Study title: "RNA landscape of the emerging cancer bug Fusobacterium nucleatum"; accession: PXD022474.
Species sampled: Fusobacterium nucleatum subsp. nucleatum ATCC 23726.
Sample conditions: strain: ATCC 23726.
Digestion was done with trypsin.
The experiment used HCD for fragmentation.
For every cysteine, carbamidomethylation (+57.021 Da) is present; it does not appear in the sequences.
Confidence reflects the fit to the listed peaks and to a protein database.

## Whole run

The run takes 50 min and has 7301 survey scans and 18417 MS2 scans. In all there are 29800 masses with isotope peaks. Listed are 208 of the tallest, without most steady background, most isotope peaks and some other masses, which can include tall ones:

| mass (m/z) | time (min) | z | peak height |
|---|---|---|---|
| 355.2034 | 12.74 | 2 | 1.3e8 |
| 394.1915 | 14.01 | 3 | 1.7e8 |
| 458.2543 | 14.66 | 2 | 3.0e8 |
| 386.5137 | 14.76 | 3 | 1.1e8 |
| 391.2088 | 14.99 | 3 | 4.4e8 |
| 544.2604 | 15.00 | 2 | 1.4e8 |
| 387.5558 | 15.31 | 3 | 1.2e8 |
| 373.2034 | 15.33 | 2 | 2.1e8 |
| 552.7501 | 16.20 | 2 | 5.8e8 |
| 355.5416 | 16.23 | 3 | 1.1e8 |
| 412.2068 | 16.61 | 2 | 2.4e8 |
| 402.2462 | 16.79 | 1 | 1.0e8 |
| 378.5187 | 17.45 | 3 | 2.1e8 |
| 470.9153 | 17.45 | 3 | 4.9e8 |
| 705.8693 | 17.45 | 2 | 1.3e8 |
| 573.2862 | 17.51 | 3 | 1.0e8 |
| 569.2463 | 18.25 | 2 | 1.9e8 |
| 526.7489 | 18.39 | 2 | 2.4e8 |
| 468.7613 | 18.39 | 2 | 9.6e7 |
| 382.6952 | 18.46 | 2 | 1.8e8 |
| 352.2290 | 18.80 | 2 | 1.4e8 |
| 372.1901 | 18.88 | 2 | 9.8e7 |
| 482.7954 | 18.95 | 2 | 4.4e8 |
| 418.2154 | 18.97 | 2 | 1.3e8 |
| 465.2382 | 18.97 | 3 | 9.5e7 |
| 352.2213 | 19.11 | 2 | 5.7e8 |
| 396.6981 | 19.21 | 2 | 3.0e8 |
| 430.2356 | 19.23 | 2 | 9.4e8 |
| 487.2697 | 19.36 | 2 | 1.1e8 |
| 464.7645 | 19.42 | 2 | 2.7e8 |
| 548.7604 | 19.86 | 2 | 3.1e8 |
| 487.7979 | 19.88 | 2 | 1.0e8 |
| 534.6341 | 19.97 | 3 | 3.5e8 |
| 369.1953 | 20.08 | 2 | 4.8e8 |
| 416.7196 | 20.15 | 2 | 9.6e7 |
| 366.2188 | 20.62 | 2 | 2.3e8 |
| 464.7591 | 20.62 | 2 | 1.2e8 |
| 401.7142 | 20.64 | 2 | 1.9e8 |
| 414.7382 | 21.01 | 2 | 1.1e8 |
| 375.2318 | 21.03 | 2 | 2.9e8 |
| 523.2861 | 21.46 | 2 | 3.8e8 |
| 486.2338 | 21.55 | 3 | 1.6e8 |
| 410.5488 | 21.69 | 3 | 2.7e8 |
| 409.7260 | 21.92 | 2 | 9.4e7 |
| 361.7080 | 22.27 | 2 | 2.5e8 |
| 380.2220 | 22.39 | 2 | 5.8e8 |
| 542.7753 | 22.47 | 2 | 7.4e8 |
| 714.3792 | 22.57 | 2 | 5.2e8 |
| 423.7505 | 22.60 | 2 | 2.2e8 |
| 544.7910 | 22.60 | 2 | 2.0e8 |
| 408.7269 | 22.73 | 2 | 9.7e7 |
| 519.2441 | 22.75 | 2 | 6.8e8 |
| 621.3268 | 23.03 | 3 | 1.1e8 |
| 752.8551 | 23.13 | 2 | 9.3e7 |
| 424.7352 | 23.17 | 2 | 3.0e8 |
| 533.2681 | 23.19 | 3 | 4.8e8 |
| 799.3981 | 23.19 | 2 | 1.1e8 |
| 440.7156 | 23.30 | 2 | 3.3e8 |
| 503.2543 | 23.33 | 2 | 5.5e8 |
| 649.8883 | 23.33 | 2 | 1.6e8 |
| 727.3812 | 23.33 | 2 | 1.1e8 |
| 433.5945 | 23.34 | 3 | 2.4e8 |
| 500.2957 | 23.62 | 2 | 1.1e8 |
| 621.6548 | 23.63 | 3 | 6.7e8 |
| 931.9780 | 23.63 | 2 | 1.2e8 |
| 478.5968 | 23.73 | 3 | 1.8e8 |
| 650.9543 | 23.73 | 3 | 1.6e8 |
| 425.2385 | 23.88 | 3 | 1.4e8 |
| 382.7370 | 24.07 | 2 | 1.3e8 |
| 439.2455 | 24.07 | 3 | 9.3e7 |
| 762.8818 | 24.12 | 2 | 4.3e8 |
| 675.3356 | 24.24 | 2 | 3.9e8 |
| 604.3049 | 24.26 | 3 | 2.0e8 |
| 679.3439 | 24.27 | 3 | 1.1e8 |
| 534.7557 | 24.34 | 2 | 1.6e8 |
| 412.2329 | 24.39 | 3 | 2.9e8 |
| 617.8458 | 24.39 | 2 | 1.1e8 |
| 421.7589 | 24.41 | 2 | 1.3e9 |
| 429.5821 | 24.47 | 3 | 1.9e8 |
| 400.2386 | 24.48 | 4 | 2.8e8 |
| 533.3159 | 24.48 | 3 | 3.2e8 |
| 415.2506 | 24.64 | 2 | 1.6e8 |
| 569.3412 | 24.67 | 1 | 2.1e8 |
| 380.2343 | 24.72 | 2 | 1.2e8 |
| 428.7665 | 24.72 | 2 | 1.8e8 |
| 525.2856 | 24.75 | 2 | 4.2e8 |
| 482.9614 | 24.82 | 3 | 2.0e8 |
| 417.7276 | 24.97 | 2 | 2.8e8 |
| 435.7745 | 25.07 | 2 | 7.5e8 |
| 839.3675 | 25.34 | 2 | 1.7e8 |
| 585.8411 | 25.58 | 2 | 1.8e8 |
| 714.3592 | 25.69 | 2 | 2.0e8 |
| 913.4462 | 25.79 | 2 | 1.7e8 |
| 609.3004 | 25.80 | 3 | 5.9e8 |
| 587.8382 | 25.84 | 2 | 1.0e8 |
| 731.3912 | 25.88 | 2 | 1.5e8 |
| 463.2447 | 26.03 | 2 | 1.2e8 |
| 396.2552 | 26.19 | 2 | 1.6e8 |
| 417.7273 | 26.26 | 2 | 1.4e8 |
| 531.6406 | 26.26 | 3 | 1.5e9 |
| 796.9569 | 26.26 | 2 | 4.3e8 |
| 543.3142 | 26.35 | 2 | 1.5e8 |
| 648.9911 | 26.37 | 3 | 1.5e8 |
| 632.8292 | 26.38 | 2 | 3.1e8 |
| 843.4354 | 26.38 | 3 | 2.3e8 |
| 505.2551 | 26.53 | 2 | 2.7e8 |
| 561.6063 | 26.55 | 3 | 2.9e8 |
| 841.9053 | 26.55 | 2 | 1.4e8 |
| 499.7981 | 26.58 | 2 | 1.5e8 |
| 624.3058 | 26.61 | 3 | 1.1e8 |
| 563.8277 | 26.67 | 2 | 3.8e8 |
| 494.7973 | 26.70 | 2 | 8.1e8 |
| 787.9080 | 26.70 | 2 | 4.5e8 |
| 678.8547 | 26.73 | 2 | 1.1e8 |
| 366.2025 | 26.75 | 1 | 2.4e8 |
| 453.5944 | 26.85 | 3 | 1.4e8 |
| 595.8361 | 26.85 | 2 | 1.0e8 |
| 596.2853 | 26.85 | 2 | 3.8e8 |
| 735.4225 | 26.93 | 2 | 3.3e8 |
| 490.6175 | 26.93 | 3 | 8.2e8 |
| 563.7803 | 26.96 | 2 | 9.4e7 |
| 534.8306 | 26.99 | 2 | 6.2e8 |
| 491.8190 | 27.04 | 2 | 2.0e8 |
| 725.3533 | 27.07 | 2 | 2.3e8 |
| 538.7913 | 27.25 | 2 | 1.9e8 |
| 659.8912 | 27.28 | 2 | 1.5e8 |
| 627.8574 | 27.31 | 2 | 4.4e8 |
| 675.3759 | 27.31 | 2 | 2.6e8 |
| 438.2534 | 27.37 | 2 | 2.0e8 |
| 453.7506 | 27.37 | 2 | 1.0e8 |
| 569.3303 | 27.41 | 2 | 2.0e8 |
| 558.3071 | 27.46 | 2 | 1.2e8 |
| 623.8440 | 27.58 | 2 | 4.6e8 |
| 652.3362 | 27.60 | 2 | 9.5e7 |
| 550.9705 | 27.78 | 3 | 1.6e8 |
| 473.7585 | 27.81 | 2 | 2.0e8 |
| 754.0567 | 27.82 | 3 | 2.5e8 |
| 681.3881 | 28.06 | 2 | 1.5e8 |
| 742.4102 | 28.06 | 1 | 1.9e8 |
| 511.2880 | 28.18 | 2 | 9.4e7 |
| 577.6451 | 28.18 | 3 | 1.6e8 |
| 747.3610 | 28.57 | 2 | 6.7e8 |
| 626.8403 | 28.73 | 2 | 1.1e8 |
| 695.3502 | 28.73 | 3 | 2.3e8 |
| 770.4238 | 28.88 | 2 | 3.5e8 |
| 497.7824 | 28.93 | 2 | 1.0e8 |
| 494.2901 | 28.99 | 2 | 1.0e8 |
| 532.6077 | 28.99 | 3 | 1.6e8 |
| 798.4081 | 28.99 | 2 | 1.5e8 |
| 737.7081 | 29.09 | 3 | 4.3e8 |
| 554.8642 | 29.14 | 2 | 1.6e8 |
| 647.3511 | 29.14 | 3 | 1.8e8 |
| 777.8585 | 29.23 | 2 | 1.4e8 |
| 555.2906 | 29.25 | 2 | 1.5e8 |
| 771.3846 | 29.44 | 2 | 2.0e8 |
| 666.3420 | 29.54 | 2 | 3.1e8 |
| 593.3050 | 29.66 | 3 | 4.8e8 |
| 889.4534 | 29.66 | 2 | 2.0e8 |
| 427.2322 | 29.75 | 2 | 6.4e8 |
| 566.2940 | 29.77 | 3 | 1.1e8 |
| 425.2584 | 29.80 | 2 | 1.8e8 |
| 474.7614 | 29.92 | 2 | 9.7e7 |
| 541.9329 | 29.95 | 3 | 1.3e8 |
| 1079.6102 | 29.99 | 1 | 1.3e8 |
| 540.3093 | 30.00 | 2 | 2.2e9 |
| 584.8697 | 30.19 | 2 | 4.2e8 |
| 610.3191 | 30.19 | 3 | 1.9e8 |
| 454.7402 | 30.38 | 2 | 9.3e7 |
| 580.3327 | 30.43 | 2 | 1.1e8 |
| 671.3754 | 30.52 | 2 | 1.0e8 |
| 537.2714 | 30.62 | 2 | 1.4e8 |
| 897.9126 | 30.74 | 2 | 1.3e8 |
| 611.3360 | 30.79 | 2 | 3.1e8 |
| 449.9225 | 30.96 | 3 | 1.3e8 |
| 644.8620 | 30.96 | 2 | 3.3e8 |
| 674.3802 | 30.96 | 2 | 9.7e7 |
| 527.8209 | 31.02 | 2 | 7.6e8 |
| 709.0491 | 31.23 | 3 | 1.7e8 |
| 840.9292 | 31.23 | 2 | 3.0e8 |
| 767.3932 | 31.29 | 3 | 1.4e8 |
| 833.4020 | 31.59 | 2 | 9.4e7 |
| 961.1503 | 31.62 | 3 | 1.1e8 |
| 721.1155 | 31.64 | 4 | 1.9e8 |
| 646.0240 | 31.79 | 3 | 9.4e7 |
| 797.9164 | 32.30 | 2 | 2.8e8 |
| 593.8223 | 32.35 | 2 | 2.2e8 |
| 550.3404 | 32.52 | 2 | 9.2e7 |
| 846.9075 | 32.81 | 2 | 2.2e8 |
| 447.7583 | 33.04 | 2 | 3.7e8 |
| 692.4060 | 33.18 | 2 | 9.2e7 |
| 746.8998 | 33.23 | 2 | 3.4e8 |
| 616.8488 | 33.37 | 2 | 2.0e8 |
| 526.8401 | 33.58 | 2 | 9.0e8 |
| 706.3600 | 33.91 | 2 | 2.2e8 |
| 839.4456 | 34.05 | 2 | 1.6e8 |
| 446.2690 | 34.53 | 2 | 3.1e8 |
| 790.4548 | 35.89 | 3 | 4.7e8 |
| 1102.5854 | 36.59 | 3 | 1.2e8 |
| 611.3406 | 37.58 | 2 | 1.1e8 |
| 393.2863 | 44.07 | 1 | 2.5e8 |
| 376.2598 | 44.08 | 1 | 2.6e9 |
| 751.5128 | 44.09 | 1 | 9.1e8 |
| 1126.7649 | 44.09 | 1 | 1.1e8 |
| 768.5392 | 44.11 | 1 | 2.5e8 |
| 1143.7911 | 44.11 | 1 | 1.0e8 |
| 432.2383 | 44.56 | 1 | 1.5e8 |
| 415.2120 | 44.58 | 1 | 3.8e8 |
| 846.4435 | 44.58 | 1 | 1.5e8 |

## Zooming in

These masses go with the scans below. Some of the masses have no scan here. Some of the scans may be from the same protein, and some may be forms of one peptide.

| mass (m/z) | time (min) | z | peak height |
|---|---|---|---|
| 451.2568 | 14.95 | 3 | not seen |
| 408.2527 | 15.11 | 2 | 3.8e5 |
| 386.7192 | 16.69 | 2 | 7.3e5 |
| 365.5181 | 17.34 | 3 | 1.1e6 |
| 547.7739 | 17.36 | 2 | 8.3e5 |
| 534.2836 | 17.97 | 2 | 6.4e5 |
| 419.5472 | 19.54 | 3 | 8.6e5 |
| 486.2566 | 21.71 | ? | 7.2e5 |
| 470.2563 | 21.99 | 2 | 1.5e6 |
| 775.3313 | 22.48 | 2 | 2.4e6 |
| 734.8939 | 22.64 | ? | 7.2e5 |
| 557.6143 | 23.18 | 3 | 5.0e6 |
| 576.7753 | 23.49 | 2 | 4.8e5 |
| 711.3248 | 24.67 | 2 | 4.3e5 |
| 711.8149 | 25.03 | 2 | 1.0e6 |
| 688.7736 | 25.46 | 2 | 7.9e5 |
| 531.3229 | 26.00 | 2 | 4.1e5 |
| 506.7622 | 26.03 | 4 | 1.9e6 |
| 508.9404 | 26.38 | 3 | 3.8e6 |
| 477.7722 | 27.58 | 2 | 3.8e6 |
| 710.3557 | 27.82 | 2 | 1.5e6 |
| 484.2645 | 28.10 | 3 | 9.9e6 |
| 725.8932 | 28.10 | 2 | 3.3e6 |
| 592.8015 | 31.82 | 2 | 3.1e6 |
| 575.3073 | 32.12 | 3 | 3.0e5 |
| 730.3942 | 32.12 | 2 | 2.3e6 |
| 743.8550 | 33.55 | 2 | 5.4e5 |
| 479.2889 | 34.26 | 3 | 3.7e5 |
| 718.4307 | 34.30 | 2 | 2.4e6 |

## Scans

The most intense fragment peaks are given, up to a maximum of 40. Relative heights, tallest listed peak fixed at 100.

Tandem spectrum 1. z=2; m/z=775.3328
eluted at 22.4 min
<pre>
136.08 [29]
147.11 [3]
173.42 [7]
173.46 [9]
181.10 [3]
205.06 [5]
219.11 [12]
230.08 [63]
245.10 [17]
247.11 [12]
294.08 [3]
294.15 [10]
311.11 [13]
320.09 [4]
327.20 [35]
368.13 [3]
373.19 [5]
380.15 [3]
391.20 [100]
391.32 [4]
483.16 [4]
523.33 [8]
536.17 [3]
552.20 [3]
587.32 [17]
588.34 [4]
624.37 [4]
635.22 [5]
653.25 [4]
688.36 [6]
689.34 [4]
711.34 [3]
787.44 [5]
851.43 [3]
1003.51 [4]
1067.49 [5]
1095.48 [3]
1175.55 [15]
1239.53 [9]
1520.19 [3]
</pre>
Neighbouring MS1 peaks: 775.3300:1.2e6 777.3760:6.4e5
Interpretation: YM(+15.99)GDTDYTPVPM(+15.99)K (very high, 99%)
Annotation:
immonium Y 136.08
y1 147.11
int M(+15.99)G 205.06
int PM(+15.99) 245.10
b2-CH4SO 247.11
y2 294.15
b2 311.11
y3-CH4SO 327.20
b3 368.13
y3-H2O 373.19
y3 391.20
b4 483.16
y5-CH4SO 523.33
y5 587.32
y6-CH4SO 624.37
y6 688.36
y7-CH4SO 787.44
y7 851.43
y9-CH4SO 1003.51
y9 1067.49
y11 1239.53

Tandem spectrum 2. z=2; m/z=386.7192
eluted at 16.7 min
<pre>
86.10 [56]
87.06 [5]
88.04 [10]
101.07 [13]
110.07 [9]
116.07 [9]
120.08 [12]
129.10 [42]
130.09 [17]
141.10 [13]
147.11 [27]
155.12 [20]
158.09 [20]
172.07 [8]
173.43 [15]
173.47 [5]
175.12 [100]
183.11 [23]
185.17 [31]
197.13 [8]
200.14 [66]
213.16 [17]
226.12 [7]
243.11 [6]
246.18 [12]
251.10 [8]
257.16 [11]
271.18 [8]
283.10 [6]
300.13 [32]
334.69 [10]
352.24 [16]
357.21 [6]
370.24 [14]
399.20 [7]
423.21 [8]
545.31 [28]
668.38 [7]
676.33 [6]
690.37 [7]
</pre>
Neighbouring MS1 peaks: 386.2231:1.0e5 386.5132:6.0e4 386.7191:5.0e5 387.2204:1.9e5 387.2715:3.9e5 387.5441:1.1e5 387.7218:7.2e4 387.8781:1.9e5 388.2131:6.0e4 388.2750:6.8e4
Interpretation: NIGNQVK (moderate, 65%); or NLGNQVK (very low, 10%); or none of these (very low, 25%)
Mass alone cannot separate the I and L versions.
Annotation (top candidate):
immonium L/I 86.10
a1 87.06
immonium Q 101.07
y1-H2O 129.10
y1-NH3 130.09
y1 147.11
a2 200.14
y2 246.18
a3 257.16
int GNQ 300.13
y3-NH3 357.21
b4 399.20
y5 545.31

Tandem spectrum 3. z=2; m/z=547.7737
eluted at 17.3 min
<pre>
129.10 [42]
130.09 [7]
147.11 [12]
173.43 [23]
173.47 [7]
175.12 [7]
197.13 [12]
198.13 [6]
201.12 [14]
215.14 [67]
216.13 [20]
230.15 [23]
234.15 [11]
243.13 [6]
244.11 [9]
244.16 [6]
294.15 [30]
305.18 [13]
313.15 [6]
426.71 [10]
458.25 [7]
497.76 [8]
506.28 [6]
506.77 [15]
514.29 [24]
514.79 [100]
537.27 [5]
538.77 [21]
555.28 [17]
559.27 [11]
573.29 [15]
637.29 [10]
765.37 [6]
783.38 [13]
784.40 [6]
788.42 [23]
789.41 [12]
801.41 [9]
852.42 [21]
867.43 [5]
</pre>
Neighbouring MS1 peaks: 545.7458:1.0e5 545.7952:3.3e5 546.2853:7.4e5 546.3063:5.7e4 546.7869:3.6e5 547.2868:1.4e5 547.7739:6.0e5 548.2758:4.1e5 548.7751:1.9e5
Interpretation: EISKDIDM(+15.99)K (very high, 99%)
Annotation:
y1-H2O 129.10
y1-NH3 130.09
y1 147.11
a2 215.14
y2-CH4SO 230.15
b2 243.13
y2 294.15
y7²⁺ 426.71
b4 458.25
precursor-H2O²⁺ 538.77
b5-H2O 555.28
b5 573.29
y5 637.29
y6 765.37
b7-H2O 783.38
y7-CH4SO 788.42
b7 801.41
y7 852.42

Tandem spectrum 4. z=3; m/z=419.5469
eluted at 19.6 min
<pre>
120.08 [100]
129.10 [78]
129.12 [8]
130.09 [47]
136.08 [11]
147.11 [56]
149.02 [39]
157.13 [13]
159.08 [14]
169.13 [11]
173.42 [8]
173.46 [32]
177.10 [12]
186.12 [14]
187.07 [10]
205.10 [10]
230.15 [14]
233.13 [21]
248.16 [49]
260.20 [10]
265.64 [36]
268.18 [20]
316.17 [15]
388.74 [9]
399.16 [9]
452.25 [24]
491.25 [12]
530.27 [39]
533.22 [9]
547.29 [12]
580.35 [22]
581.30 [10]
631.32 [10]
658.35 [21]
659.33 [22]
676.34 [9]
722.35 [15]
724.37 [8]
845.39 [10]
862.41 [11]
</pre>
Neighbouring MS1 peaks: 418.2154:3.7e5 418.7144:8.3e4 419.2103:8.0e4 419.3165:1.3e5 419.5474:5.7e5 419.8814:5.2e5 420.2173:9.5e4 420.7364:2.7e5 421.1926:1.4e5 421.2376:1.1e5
Interpretation: KRFDEEGFTK (very high, 99%)
Annotation:
immonium F 120.08
y1-H2O 129.10
y1-NH3 130.09
y1 147.11
int EG-CO 159.08
int GF-CO 177.10
int EG 187.07
int GF 205.10
y2-H2O 230.15
y2 248.16
b4-NH3²⁺ 265.64
b2-NH3 268.18
y4 452.25
b4-NH3 530.27
b4 547.29
y5 581.30
b5 676.34
b7-NH3 845.39
b7 862.41

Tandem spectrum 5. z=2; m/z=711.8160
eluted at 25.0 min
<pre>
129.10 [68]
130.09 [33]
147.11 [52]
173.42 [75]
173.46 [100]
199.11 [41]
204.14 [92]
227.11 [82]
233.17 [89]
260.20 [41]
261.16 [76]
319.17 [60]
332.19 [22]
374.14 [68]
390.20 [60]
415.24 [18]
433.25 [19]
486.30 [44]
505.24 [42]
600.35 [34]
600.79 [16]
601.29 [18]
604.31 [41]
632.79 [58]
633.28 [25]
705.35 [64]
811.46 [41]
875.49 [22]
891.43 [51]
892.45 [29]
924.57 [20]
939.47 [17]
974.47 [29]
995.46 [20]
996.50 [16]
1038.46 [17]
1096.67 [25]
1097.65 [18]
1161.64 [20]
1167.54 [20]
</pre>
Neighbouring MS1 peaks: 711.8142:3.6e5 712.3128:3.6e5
Interpretation: ASPEM(+15.99)WTVDAN(+0.98)GK (very high, 98%)
Annotation:
y1-H2O 129.10
y1-NH3 130.09
y1 147.11
y2 204.14
y3 319.17
int PEM(+15.99) 374.14
y4 390.20
y5 505.24
y11-CH4SO²⁺ 600.79
y11-CH4SO²⁺ isotope 601.29
y6 604.31
y11²⁺ 632.79
y7 705.35
y8 891.43
y9-CH4SO 974.47
y9 1038.46

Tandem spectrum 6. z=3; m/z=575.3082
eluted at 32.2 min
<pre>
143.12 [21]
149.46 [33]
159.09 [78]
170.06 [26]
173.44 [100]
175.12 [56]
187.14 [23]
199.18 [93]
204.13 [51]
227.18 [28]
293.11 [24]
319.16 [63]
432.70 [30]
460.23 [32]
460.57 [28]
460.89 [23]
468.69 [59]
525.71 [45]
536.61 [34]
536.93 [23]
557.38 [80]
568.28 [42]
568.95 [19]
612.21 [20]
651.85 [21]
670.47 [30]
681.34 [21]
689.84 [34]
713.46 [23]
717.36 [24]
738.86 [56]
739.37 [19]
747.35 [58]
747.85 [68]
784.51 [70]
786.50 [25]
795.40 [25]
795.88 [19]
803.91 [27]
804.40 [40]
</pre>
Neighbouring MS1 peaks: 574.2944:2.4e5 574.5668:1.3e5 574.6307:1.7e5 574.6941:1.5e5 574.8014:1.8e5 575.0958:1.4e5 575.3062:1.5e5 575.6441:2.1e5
Interpretation: not identified

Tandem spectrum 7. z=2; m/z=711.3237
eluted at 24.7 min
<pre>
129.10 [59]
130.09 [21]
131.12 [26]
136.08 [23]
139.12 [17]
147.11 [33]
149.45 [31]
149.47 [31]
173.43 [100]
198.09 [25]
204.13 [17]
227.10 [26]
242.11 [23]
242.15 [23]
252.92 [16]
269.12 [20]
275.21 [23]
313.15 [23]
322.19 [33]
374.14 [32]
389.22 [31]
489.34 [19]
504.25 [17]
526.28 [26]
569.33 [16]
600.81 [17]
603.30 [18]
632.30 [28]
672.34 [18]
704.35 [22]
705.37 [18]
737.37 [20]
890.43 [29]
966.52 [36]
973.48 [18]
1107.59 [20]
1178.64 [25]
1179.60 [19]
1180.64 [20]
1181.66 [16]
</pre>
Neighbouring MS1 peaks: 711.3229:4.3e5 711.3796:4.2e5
Relative to scan 5, this peptide measures about 0.98 Da lighter. Recurring here: scan 5's y1 and y2. Shifted by that mass: that scan's y4 to 389.22, y5 to 504.25, y8 to 890.43.
Interpretation: ASPEM(+15.99)WTVDANGK (very high, 99%)
Annotation:
y1-H2O 129.10
y1-NH3 130.09
y1 147.11
y2 204.13
y4 389.22
y5 504.25
y6 603.30
y7 704.35
y8 890.43
y9-CH4SO 973.48

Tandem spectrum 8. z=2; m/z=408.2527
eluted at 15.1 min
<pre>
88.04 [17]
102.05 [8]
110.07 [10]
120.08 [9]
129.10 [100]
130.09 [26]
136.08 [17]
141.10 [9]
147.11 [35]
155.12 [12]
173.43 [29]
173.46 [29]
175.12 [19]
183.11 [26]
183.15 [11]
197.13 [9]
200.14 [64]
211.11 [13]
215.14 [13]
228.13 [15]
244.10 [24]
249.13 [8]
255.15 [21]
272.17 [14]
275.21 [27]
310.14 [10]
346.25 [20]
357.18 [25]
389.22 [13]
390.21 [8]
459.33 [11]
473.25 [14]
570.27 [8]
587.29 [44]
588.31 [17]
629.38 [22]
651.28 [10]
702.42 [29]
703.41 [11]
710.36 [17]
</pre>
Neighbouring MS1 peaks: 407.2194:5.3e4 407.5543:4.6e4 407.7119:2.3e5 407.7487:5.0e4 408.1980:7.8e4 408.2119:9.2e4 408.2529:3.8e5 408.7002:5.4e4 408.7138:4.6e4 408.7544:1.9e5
Interpretation: INEIAKK (very high, 99%)
Annotation:
immonium E 102.05
y1-H2O 129.10
y1-NH3 130.09
y1 147.11
a2 200.14
b2-NH3 211.11
b2 228.13
y2 275.21
y3 346.25
b3 357.18
y4 459.33
y6 702.42

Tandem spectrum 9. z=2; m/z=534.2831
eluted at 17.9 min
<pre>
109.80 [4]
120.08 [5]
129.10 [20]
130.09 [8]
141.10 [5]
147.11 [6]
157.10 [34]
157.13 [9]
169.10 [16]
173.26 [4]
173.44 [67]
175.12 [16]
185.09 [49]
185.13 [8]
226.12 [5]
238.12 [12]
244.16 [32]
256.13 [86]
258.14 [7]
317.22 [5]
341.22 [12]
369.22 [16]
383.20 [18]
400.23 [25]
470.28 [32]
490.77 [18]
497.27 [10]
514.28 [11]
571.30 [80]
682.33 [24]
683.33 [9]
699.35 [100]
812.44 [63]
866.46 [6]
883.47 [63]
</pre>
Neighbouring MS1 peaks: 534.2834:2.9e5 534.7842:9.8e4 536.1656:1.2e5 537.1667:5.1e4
Interpretation: SPALQGNPQR (very high, 99%)
Annotation:
int PA-CO 141.10
a2 157.10
int PA 169.10
y1 175.12
b2 185.09
b3-H2O 238.12
b3 256.13
b4 369.22
y3-NH3 383.20
y3 400.23
y9²⁺ 490.77
b5 497.27
y4 514.28
y5 571.30
y6-NH3 682.33
y6 699.35
y7 812.44
y8-NH3 866.46
y8 883.47

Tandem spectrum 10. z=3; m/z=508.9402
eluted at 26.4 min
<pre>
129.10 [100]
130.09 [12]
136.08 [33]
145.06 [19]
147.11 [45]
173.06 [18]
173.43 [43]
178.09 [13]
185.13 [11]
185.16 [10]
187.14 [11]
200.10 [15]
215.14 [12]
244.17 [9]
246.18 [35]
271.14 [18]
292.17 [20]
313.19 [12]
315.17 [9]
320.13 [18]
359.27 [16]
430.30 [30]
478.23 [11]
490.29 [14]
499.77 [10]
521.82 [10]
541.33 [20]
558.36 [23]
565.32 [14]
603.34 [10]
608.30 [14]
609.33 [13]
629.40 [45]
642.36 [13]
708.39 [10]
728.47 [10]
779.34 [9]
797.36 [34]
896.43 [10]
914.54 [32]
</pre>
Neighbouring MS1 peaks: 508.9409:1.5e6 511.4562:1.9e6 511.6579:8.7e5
Interpretation: DGFYKGEVAQAIVK (very high, 99%)
Annotation:
y1-H2O 129.10
y1-NH3 130.09
immonium Y 136.08
a2 145.06
y1 147.11
b2 173.06
int AI 185.13
int AQ 200.10
y2 246.18
int AQA 271.14
int YK 292.17
int QAI 313.19
int KGE 315.17
b3 320.13
y3 359.27
y4 430.30
y10²⁺ 521.82
y5-NH3 541.33
y5 558.36
y11²⁺ 603.34
y6 629.40
y7 728.47
b7-H2O 779.34
b7 797.36
b8 896.43
y9 914.54

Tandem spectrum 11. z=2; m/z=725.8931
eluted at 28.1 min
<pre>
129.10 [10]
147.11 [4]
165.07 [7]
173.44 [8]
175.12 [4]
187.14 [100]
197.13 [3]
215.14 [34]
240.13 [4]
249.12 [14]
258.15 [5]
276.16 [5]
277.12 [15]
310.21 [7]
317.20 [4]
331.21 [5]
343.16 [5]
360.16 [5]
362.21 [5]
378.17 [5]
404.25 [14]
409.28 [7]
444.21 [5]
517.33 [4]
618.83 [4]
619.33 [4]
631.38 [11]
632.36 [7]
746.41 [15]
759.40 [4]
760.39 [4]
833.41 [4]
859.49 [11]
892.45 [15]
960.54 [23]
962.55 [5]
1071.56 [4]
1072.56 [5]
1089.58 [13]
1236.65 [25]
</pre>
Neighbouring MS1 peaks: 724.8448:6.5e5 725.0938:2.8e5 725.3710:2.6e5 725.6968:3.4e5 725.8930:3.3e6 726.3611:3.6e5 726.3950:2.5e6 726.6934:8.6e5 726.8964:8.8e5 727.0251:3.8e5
Interpretation: TIFETIDNIKEK (very high, 99%)
Annotation:
y1-H2O 129.10
y1 147.11
a2 187.14
b2-H2O 197.13
b2 215.14
int FE-CO 249.12
y2-H2O 258.15
y2 276.16
int FE 277.12
int IDN 343.16
int FET-H2O 360.16
b3 362.21
int FET 378.17
y3 404.25
int TIDN 444.21
y4 517.33
y10²⁺ 618.83
y10²⁺ isotope 619.33
y5 631.38
y6 746.41
y7 859.49
y8 960.54
y9-H2O 1071.56
y9-NH3 1072.56
y9 1089.58
y10 1236.65

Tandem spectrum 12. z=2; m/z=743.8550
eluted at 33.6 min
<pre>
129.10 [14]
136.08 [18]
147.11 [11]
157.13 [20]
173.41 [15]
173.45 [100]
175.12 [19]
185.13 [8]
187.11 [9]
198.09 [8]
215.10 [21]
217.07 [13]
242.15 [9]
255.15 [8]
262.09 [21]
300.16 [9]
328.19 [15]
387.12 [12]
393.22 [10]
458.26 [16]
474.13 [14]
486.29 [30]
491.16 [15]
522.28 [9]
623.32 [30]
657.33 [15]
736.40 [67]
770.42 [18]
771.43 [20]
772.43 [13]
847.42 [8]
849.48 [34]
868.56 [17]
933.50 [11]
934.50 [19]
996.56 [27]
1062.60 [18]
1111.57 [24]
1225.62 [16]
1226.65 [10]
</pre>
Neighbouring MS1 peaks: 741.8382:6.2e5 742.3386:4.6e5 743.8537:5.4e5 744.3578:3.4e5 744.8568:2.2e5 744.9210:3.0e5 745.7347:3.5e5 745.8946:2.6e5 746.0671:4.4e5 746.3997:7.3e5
Interpretation: M(+15.99)NNDFILTEFAR (very high, 99%)
Annotation:
y1 175.12
b2-CH4SO 198.09
b2 262.09
y3 393.22
b4-NH3 474.13
b4 491.16
y5 623.32
y6 736.40
y7 849.48
y8 996.56
y9 1111.57
y10 1225.62

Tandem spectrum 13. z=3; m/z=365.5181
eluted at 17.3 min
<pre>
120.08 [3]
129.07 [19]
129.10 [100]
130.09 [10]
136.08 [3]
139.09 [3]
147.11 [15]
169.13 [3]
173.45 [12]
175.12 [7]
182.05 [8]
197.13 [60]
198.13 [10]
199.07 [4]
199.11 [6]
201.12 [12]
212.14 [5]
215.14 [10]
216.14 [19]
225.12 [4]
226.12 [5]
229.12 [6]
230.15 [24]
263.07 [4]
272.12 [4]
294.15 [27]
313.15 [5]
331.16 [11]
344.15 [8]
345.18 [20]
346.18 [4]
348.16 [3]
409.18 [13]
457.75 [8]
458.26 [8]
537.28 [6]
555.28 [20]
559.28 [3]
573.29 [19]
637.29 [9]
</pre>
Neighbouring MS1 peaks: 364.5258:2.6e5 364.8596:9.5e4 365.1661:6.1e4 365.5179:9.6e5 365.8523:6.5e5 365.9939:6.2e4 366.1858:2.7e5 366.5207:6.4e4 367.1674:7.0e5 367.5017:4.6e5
Same neutral mass as scan 3, at another charge and at about the same time. The peaks in common include scan 3's b5, y1, y2 and y5.
Interpretation: EISKDIDM(+15.99)K (very high, 99%)
Annotation:
y1-H2O 129.10
y1-NH3 130.09
y1 147.11
a2 215.14
b2-H2O 225.12
y2-CH4SO 230.15
y2 294.15
int SKD-H2O 313.15
int SKD 331.16
int DID 344.15
y3-CH4SO 345.18
y3 409.18
b5-H2O 555.28
b5 573.29
y5 637.29

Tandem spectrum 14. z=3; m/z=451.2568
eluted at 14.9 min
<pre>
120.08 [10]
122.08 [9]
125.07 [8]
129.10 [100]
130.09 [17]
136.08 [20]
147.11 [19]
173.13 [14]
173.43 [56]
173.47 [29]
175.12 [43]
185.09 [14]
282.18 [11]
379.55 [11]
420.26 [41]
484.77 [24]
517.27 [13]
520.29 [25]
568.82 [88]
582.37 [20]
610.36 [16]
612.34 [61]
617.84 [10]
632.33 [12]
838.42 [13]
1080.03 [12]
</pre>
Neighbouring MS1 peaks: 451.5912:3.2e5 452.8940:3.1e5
Interpretation: KSPALQGNPQRR (high, 90%)
Annotation:
y1 175.12
int PAL 282.18
y10³⁺ 379.55
y8²⁺ 484.77
y9²⁺ 520.29
y10²⁺ 568.82
y11²⁺ 612.34
y7-NH3 838.42

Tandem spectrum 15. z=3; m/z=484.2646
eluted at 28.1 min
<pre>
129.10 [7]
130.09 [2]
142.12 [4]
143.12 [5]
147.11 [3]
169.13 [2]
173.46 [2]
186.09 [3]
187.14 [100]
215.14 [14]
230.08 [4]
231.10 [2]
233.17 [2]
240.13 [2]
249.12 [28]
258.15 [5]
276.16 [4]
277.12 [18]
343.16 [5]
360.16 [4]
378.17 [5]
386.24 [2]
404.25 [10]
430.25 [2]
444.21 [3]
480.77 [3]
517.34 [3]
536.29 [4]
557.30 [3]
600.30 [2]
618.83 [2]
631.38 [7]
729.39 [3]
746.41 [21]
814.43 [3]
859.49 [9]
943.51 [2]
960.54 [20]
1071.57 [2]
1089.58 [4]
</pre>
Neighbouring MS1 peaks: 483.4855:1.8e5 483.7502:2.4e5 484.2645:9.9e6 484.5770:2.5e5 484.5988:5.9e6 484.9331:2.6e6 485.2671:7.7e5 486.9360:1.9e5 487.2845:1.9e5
Same neutral mass as scan 11, at another charge and at about the same time. The peaks in common include that scan's y3, y4, y5, y6, y7, y8, y9 and y10²⁺.
Interpretation: TIFETIDNIKEK (very high, 99%)
Annotation:
y1-H2O 129.10
y1-NH3 130.09
y1 147.11
a2 187.14
b2 215.14
int DN 230.08
int ET 231.10
int FE-CO 249.12
y2-H2O 258.15
y2 276.16
int FE 277.12
int IDN 343.16
int FET-H2O 360.16
int FET 378.17
y3-H2O 386.24
y3 404.25
y7²⁺ 430.25
int TIDN 444.21
y8²⁺ 480.77
y4 517.34
y9-H2O²⁺ 536.29
y10²⁺ 618.83
y5 631.38
y6-NH3 729.39
y6 746.41
y7 859.49
y8-NH3 943.51
y8 960.54
y9-H2O 1071.57
y9 1089.58

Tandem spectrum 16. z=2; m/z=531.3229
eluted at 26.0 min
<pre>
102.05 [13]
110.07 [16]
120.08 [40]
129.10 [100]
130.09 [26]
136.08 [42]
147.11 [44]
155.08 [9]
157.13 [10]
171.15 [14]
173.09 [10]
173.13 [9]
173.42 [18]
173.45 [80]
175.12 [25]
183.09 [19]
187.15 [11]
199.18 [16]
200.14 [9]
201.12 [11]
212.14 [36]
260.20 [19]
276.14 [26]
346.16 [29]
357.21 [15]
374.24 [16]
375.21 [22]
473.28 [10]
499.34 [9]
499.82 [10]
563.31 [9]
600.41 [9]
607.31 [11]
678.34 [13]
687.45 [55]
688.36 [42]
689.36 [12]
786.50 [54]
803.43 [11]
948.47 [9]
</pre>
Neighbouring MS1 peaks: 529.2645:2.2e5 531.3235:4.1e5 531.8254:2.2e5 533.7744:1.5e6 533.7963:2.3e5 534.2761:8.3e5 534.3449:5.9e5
Interpretation: M(+15.99)KVSLLNLK (very high, 99%)
Annotation:
y1-H2O 129.10
y1-NH3 130.09
y1 147.11
b2-CH4SO 212.14
y2 260.20
b2 276.14
y3-NH3 357.21
y3 374.24
b3 375.21
y5 600.41
y6 687.45
y7 786.50

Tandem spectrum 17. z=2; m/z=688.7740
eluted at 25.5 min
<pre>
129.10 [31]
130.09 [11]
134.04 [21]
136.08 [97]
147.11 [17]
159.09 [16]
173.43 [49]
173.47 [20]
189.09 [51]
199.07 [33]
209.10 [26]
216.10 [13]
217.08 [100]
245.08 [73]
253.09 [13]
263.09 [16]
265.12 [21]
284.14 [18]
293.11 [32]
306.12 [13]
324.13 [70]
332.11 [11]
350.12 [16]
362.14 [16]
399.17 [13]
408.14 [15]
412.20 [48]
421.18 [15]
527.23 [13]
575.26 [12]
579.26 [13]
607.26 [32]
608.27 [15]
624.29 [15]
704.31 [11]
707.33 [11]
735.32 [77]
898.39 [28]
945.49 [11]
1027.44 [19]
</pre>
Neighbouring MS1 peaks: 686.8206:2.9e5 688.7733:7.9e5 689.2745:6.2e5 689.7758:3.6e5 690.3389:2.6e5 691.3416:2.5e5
Interpretation: AHDPWQYESED (very high, 99%)
Annotation:
y1 134.04
immonium Y 136.08
immonium W 159.09
int ES-CO 189.09
int ES-H2O 199.07
b2 209.10
int ES 217.08
y2-H2O 245.08
int HD 253.09
y2 263.09
int YE-CO 265.12
int PW 284.14
int YE 293.11
b3-H2O 306.12
b3 324.13
y3-H2O 332.11
y3 350.12
int PWQ 412.20
b4 421.18
int PWQY 575.26
a5 579.26
b5 607.26
b6 735.32
b7 898.39
b8 1027.44

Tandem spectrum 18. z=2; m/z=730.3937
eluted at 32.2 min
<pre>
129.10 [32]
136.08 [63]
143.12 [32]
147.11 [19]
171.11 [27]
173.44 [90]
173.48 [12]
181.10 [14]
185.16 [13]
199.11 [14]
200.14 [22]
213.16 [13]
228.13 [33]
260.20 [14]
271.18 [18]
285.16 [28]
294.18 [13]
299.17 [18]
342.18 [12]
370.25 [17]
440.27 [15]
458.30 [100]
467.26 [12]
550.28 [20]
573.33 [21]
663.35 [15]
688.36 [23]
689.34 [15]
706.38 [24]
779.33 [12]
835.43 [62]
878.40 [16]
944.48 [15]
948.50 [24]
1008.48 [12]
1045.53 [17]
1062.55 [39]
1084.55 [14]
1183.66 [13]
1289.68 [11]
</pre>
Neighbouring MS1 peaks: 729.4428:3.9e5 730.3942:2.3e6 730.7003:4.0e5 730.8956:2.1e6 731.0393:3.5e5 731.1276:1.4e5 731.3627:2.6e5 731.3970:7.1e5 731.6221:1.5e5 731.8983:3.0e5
Interpretation: VAGGINIFDDPTIK (very high, 99%)
Annotation:
y1-H2O 129.10
a2 143.12
y1 147.11
b2 171.11
int PT-H2O 181.10
int PT 199.11
a3 200.14
b3 228.13
y2 260.20
b4 285.16
int AGGI 299.17
int GGIN 342.18
y4 458.30
y5 573.33
y6 688.36
y7 835.43
y8 948.50
y9-NH3 1045.53
y9 1062.55
y12 1289.68

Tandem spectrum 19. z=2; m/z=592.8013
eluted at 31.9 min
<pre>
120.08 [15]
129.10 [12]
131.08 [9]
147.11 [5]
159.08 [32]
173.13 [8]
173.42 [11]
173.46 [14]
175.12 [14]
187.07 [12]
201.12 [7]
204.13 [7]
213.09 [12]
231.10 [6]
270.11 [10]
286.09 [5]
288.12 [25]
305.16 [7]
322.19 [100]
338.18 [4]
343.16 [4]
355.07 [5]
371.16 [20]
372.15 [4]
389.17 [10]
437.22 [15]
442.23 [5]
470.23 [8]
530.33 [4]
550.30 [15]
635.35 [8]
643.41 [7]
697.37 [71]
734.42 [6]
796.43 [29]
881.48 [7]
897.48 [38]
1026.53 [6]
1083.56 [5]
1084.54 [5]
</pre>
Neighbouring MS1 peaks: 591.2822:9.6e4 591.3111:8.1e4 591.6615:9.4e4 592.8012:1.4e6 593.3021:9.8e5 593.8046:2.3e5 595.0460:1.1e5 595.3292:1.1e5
Interpretation: TGETVFIDFR (very high, 99%)
Annotation:
immonium F 120.08
a2 131.08
b2 159.08
int TV-CO 173.13
y1 175.12
int GE 187.07
int TV 201.12
int ET-H2O 213.09
int ET 231.10
b3-H2O 270.11
b3 288.12
y2-NH3 305.16
y2 322.19
b4-H2O 371.16
b4 389.17
y3 437.22
b5-H2O 470.23
y4 550.30
y5 697.37
y6 796.43
y7 897.48
y8 1026.53
y9 1083.56

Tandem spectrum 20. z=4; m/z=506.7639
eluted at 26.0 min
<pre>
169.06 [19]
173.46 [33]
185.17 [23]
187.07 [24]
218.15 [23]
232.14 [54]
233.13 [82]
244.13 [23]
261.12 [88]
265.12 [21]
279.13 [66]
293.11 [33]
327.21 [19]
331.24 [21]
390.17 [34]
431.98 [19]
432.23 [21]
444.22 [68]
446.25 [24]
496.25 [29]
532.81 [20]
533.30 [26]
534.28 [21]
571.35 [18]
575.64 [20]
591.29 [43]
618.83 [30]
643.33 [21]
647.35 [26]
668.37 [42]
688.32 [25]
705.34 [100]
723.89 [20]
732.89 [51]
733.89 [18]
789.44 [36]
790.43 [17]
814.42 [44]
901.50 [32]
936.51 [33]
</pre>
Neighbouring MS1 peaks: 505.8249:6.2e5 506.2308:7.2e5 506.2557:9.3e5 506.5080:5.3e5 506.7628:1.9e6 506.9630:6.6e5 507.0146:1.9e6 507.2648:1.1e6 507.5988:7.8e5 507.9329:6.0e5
Interpretation: EGLPYEVGDKFTNKDLAK (very high, 99%)
Annotation:
b2-H2O 169.06
b2 187.07
y2 218.15
y3 331.24
int PYE 390.17
y15⁴⁺ 431.98
y15⁴⁺ isotope 432.23
y4 446.25
y9²⁺ 532.81
y15³⁺ 575.64
y11²⁺ 618.83
y12²⁺ 668.37
y13-H2O²⁺ 723.89
y13²⁺ 732.89
y7 789.44
y14²⁺ 814.42
y8 936.51

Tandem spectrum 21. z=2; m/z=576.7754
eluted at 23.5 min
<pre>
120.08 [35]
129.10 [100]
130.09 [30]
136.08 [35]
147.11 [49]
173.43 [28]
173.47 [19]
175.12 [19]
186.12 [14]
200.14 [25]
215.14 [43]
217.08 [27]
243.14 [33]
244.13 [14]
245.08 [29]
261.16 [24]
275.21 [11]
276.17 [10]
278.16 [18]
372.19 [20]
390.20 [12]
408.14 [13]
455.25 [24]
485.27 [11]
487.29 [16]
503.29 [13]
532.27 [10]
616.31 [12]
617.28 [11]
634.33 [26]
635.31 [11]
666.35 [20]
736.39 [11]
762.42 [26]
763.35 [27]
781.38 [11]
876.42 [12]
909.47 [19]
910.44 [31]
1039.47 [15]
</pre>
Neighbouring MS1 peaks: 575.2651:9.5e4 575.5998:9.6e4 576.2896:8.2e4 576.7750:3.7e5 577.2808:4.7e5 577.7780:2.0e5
Interpretation: IEEDYLENK (very high, 99%)
Annotation:
y1-H2O 129.10
y1-NH3 130.09
immonium Y 136.08
y1 147.11
a2 215.14
b2 243.14
y2-NH3 244.13
y2 261.16
y3-H2O 372.19
y3 390.20
int EDY 408.14
y4-H2O 485.27
y4 503.29
y5 666.35
b6 763.35
y6 781.38
y7 910.44
y8 1039.47

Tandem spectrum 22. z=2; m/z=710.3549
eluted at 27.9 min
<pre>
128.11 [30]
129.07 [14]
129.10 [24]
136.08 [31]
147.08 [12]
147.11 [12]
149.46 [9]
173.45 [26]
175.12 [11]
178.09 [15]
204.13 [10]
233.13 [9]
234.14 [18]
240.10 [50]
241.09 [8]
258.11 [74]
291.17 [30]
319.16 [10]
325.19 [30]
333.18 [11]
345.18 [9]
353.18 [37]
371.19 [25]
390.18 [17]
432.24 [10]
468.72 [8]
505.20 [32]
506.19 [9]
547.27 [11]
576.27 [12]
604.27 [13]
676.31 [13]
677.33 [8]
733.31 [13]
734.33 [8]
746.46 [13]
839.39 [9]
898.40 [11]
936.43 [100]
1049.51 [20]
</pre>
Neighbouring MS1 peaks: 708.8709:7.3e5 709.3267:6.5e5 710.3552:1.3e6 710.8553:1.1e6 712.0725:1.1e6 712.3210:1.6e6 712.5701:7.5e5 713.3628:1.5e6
Interpretation: EQILPYEDVEGK (very high, 99%)
Annotation:
y1-H2O 129.10
immonium Y 136.08
y1 147.11
y2 204.13
b2-H2O 240.10
b2-NH3 241.09
b2 258.11
y3 333.18
b3-H2O 353.18
b3 371.19
y4 432.24
y8²⁺ 468.72
y5 547.27
y6 676.31
y8 936.43
y9 1049.51

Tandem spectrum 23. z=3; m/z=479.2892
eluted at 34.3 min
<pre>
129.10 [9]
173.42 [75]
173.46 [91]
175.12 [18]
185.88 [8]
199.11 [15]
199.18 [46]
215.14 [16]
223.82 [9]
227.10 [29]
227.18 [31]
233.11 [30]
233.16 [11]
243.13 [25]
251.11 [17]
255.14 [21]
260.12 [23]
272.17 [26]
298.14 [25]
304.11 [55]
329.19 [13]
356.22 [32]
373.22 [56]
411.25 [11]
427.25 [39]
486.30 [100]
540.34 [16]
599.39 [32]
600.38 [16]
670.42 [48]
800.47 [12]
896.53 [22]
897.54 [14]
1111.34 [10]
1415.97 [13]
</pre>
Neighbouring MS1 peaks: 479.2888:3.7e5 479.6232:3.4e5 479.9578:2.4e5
Interpretation: IIELAPEALITPR (very high, 99%)
Annotation:
y1 175.12
int TP 199.11
a2 199.18
int IT 215.14
int PE 227.10
b2 227.18
int IE 243.13
y2-NH3 255.14
y2 272.17
int APE 298.14
b3 356.22
y3 373.22
int IELA 427.25
y4 486.30
b5 540.34
y5 599.39
y6 670.42
y8 896.53

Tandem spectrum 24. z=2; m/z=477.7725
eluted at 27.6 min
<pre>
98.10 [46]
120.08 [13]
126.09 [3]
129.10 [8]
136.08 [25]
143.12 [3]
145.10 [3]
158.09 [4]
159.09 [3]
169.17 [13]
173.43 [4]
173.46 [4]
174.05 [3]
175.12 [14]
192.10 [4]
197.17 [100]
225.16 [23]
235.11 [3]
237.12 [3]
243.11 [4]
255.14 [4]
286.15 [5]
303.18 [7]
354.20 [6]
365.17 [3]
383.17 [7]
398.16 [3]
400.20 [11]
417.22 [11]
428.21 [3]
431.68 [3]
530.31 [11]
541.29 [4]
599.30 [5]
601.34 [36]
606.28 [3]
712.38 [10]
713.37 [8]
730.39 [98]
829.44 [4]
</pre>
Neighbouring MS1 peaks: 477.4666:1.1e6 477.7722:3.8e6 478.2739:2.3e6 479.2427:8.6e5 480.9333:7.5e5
Interpretation: no peptide assigned

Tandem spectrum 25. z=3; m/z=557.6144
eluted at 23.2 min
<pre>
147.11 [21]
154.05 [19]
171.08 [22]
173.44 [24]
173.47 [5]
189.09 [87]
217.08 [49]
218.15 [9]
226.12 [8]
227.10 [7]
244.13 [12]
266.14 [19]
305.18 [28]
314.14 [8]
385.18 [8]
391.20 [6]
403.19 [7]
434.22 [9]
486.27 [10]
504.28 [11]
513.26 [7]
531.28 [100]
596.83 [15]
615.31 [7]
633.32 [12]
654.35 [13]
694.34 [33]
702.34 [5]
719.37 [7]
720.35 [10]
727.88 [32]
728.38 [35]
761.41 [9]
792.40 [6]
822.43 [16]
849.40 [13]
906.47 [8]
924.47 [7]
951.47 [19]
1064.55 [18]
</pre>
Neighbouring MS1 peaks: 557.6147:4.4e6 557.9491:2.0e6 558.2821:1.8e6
Interpretation: SEFDKLEKYPESAK (very high, 99%)
Annotation:
y1 147.11
a2 189.09
b2 217.08
y2 218.15
int PE 227.10
int DK 244.13
y5²⁺ 266.14
y3 305.18
int PES 314.14
int FDK 391.20
y4 434.22
int FDKL 504.28
y5-H2O 513.26
y5 531.28
y10²⁺ 596.83
y11²⁺ 654.35
y6 694.34
b6-H2O 702.34
y12-NH3²⁺ 719.37
b6 720.35
y12²⁺ 727.88
y12²⁺ isotope 728.38
y13²⁺ 792.40
y7 822.43
b7 849.40
y8 951.47
y9 1064.55

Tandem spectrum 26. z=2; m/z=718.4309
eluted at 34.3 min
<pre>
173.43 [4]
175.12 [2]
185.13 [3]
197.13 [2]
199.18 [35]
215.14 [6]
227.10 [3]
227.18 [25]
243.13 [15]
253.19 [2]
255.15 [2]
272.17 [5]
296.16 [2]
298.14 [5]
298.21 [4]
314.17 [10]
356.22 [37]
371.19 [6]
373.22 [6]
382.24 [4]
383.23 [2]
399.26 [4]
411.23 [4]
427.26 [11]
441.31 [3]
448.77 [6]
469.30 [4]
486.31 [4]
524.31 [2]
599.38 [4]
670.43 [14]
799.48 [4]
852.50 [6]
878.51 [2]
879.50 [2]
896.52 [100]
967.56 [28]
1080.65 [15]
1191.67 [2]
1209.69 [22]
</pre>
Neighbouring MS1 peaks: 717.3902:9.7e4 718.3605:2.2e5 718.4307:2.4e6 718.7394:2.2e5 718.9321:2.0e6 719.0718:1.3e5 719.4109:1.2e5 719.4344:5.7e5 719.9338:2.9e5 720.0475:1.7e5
The same neutral mass as scan 23, in a different charge state and at about the same time. The peaks in common include scan 23's b3, y1, y2, y3, y4, y5, y6 and y8.
Interpretation: IIELAPEALITPR (very high, 99%)
Annotation:
y1 175.12
int LA 185.13
int IT-H2O 197.13
a2 199.18
int IT 215.14
int PE 227.10
b2 227.18
int IE 243.13
y2-NH3 255.15
y2 272.17
int ELA-H2O 296.16
int APE 298.14
int ALI 298.21
int ELA 314.17
b3 356.22
y3 373.22
int ALIT 399.26
int ELAP 411.23
int IELA 427.26
a4 441.31
y8²⁺ 448.77
b4 469.30
y4 486.31
int PEALI 524.31
y5 599.38
y6 670.43
y7 799.48
y8-H2O 878.51
y8-NH3 879.50
y8 896.52
y9 967.56
y10 1080.65
y11-H2O 1191.67
y11 1209.69

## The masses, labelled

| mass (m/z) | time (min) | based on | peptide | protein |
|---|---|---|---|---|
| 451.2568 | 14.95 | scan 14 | KSPALQGNPQRR | rpsL |
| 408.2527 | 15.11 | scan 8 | INEIAKK | degT |
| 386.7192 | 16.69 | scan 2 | NIGNQVK (uncertain) | Polysaccharide deacetylase (D5RFT0), if the peptide is right |
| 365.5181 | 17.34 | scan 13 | EISKDIDM(+15.99)K | ggt |
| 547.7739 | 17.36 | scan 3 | EISKDIDM(+15.99)K | ggt |
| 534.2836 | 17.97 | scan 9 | SPALQGNPQR | rpsL |
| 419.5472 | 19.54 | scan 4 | KRFDEEGFTK | pncB |
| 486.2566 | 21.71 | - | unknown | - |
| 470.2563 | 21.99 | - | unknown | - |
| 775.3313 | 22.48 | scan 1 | YM(+15.99)GDTDYTPVPM(+15.99)K | ggt |
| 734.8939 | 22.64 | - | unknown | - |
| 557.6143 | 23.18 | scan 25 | SEFDKLEKYPESAK | ggt |
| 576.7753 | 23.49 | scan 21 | IEEDYLENK | Polysaccharide deacetylase (D5RFT0) |
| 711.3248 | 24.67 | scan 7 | ASPEM(+15.99)WTVDANGK | ggt |
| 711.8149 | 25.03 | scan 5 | ASPEM(+15.99)WTVDAN(+0.98)GK | ggt |
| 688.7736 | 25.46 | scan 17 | AHDPWQYESED | ggt |
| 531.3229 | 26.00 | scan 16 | M(+15.99)KVSLLNLK | degT |
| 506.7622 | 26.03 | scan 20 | EGLPYEVGDKFTNKDLAK | ggt |
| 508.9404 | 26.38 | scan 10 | DGFYKGEVAQAIVK | ggt |
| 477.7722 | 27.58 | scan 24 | unknown | - |
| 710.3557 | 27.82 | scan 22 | EQILPYEDVEGK | Diguanylate phosphodiesterase (D5RF50) |
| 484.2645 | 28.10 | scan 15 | TIFETIDNIKEK | Diguanylate phosphodiesterase (D5RF50) |
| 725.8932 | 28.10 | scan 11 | TIFETIDNIKEK | Diguanylate phosphodiesterase (D5RF50) |
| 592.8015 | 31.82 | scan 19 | TGETVFIDFR | ggt |
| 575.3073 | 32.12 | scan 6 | unknown | - |
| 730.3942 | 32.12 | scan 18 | VAGGINIFDDPTIK | Periplasmic binding protein (D5RA94) |
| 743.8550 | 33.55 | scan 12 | M(+15.99)NNDFILTEFAR | pncB |
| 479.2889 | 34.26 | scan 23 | IIELAPEALITPR | Periplasmic binding protein (D5RA94) |
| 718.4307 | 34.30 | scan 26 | IIELAPEALITPR | Periplasmic binding protein (D5RA94) |

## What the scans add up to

- Scans 1, 3, 5, 7, 10, 13, 17, 19, 20 and 25: 8 peptides of Glutathione hydrolase proenzyme (ggt, D5REI2). These scans cover residues 114-123, 130-142, 203-216, 222-239, 250-263, 350-362, 372-380 and 387-397 of its 579 residues.
- Scans 4 and 12: 2 peptides of Nicotinate phosphoribosyltransferase (pncB, D5RBZ8). These scans cover residues 1-12 and 291-300 of its 501 residues.
- Scans 8 and 16: 2 peptides of DegT/DnrJ/EryC1/StrS aminotransferase family protein (degT, D5RFH1). These scans cover residues 8-16 and 150-156 of its 402 residues.
- Scans 9 and 14: 2 peptides of Small ribosomal subunit protein uS12 (rpsL, Q8RIL9). These scans cover residues 20-31 of its 122 residues.
- Scans 11, 15 and 22: 2 peptides of Diguanylate phosphodiesterase (HMPREF0397_1836, D5RF50). These scans cover residues 63-86 of its 360 residues.
- Scans 18, 23 and 26: 2 peptides of Periplasmic binding protein (HMPREF0397_0129, D5RA94). These scans cover residues 98-110 and 209-222 of its 344 residues.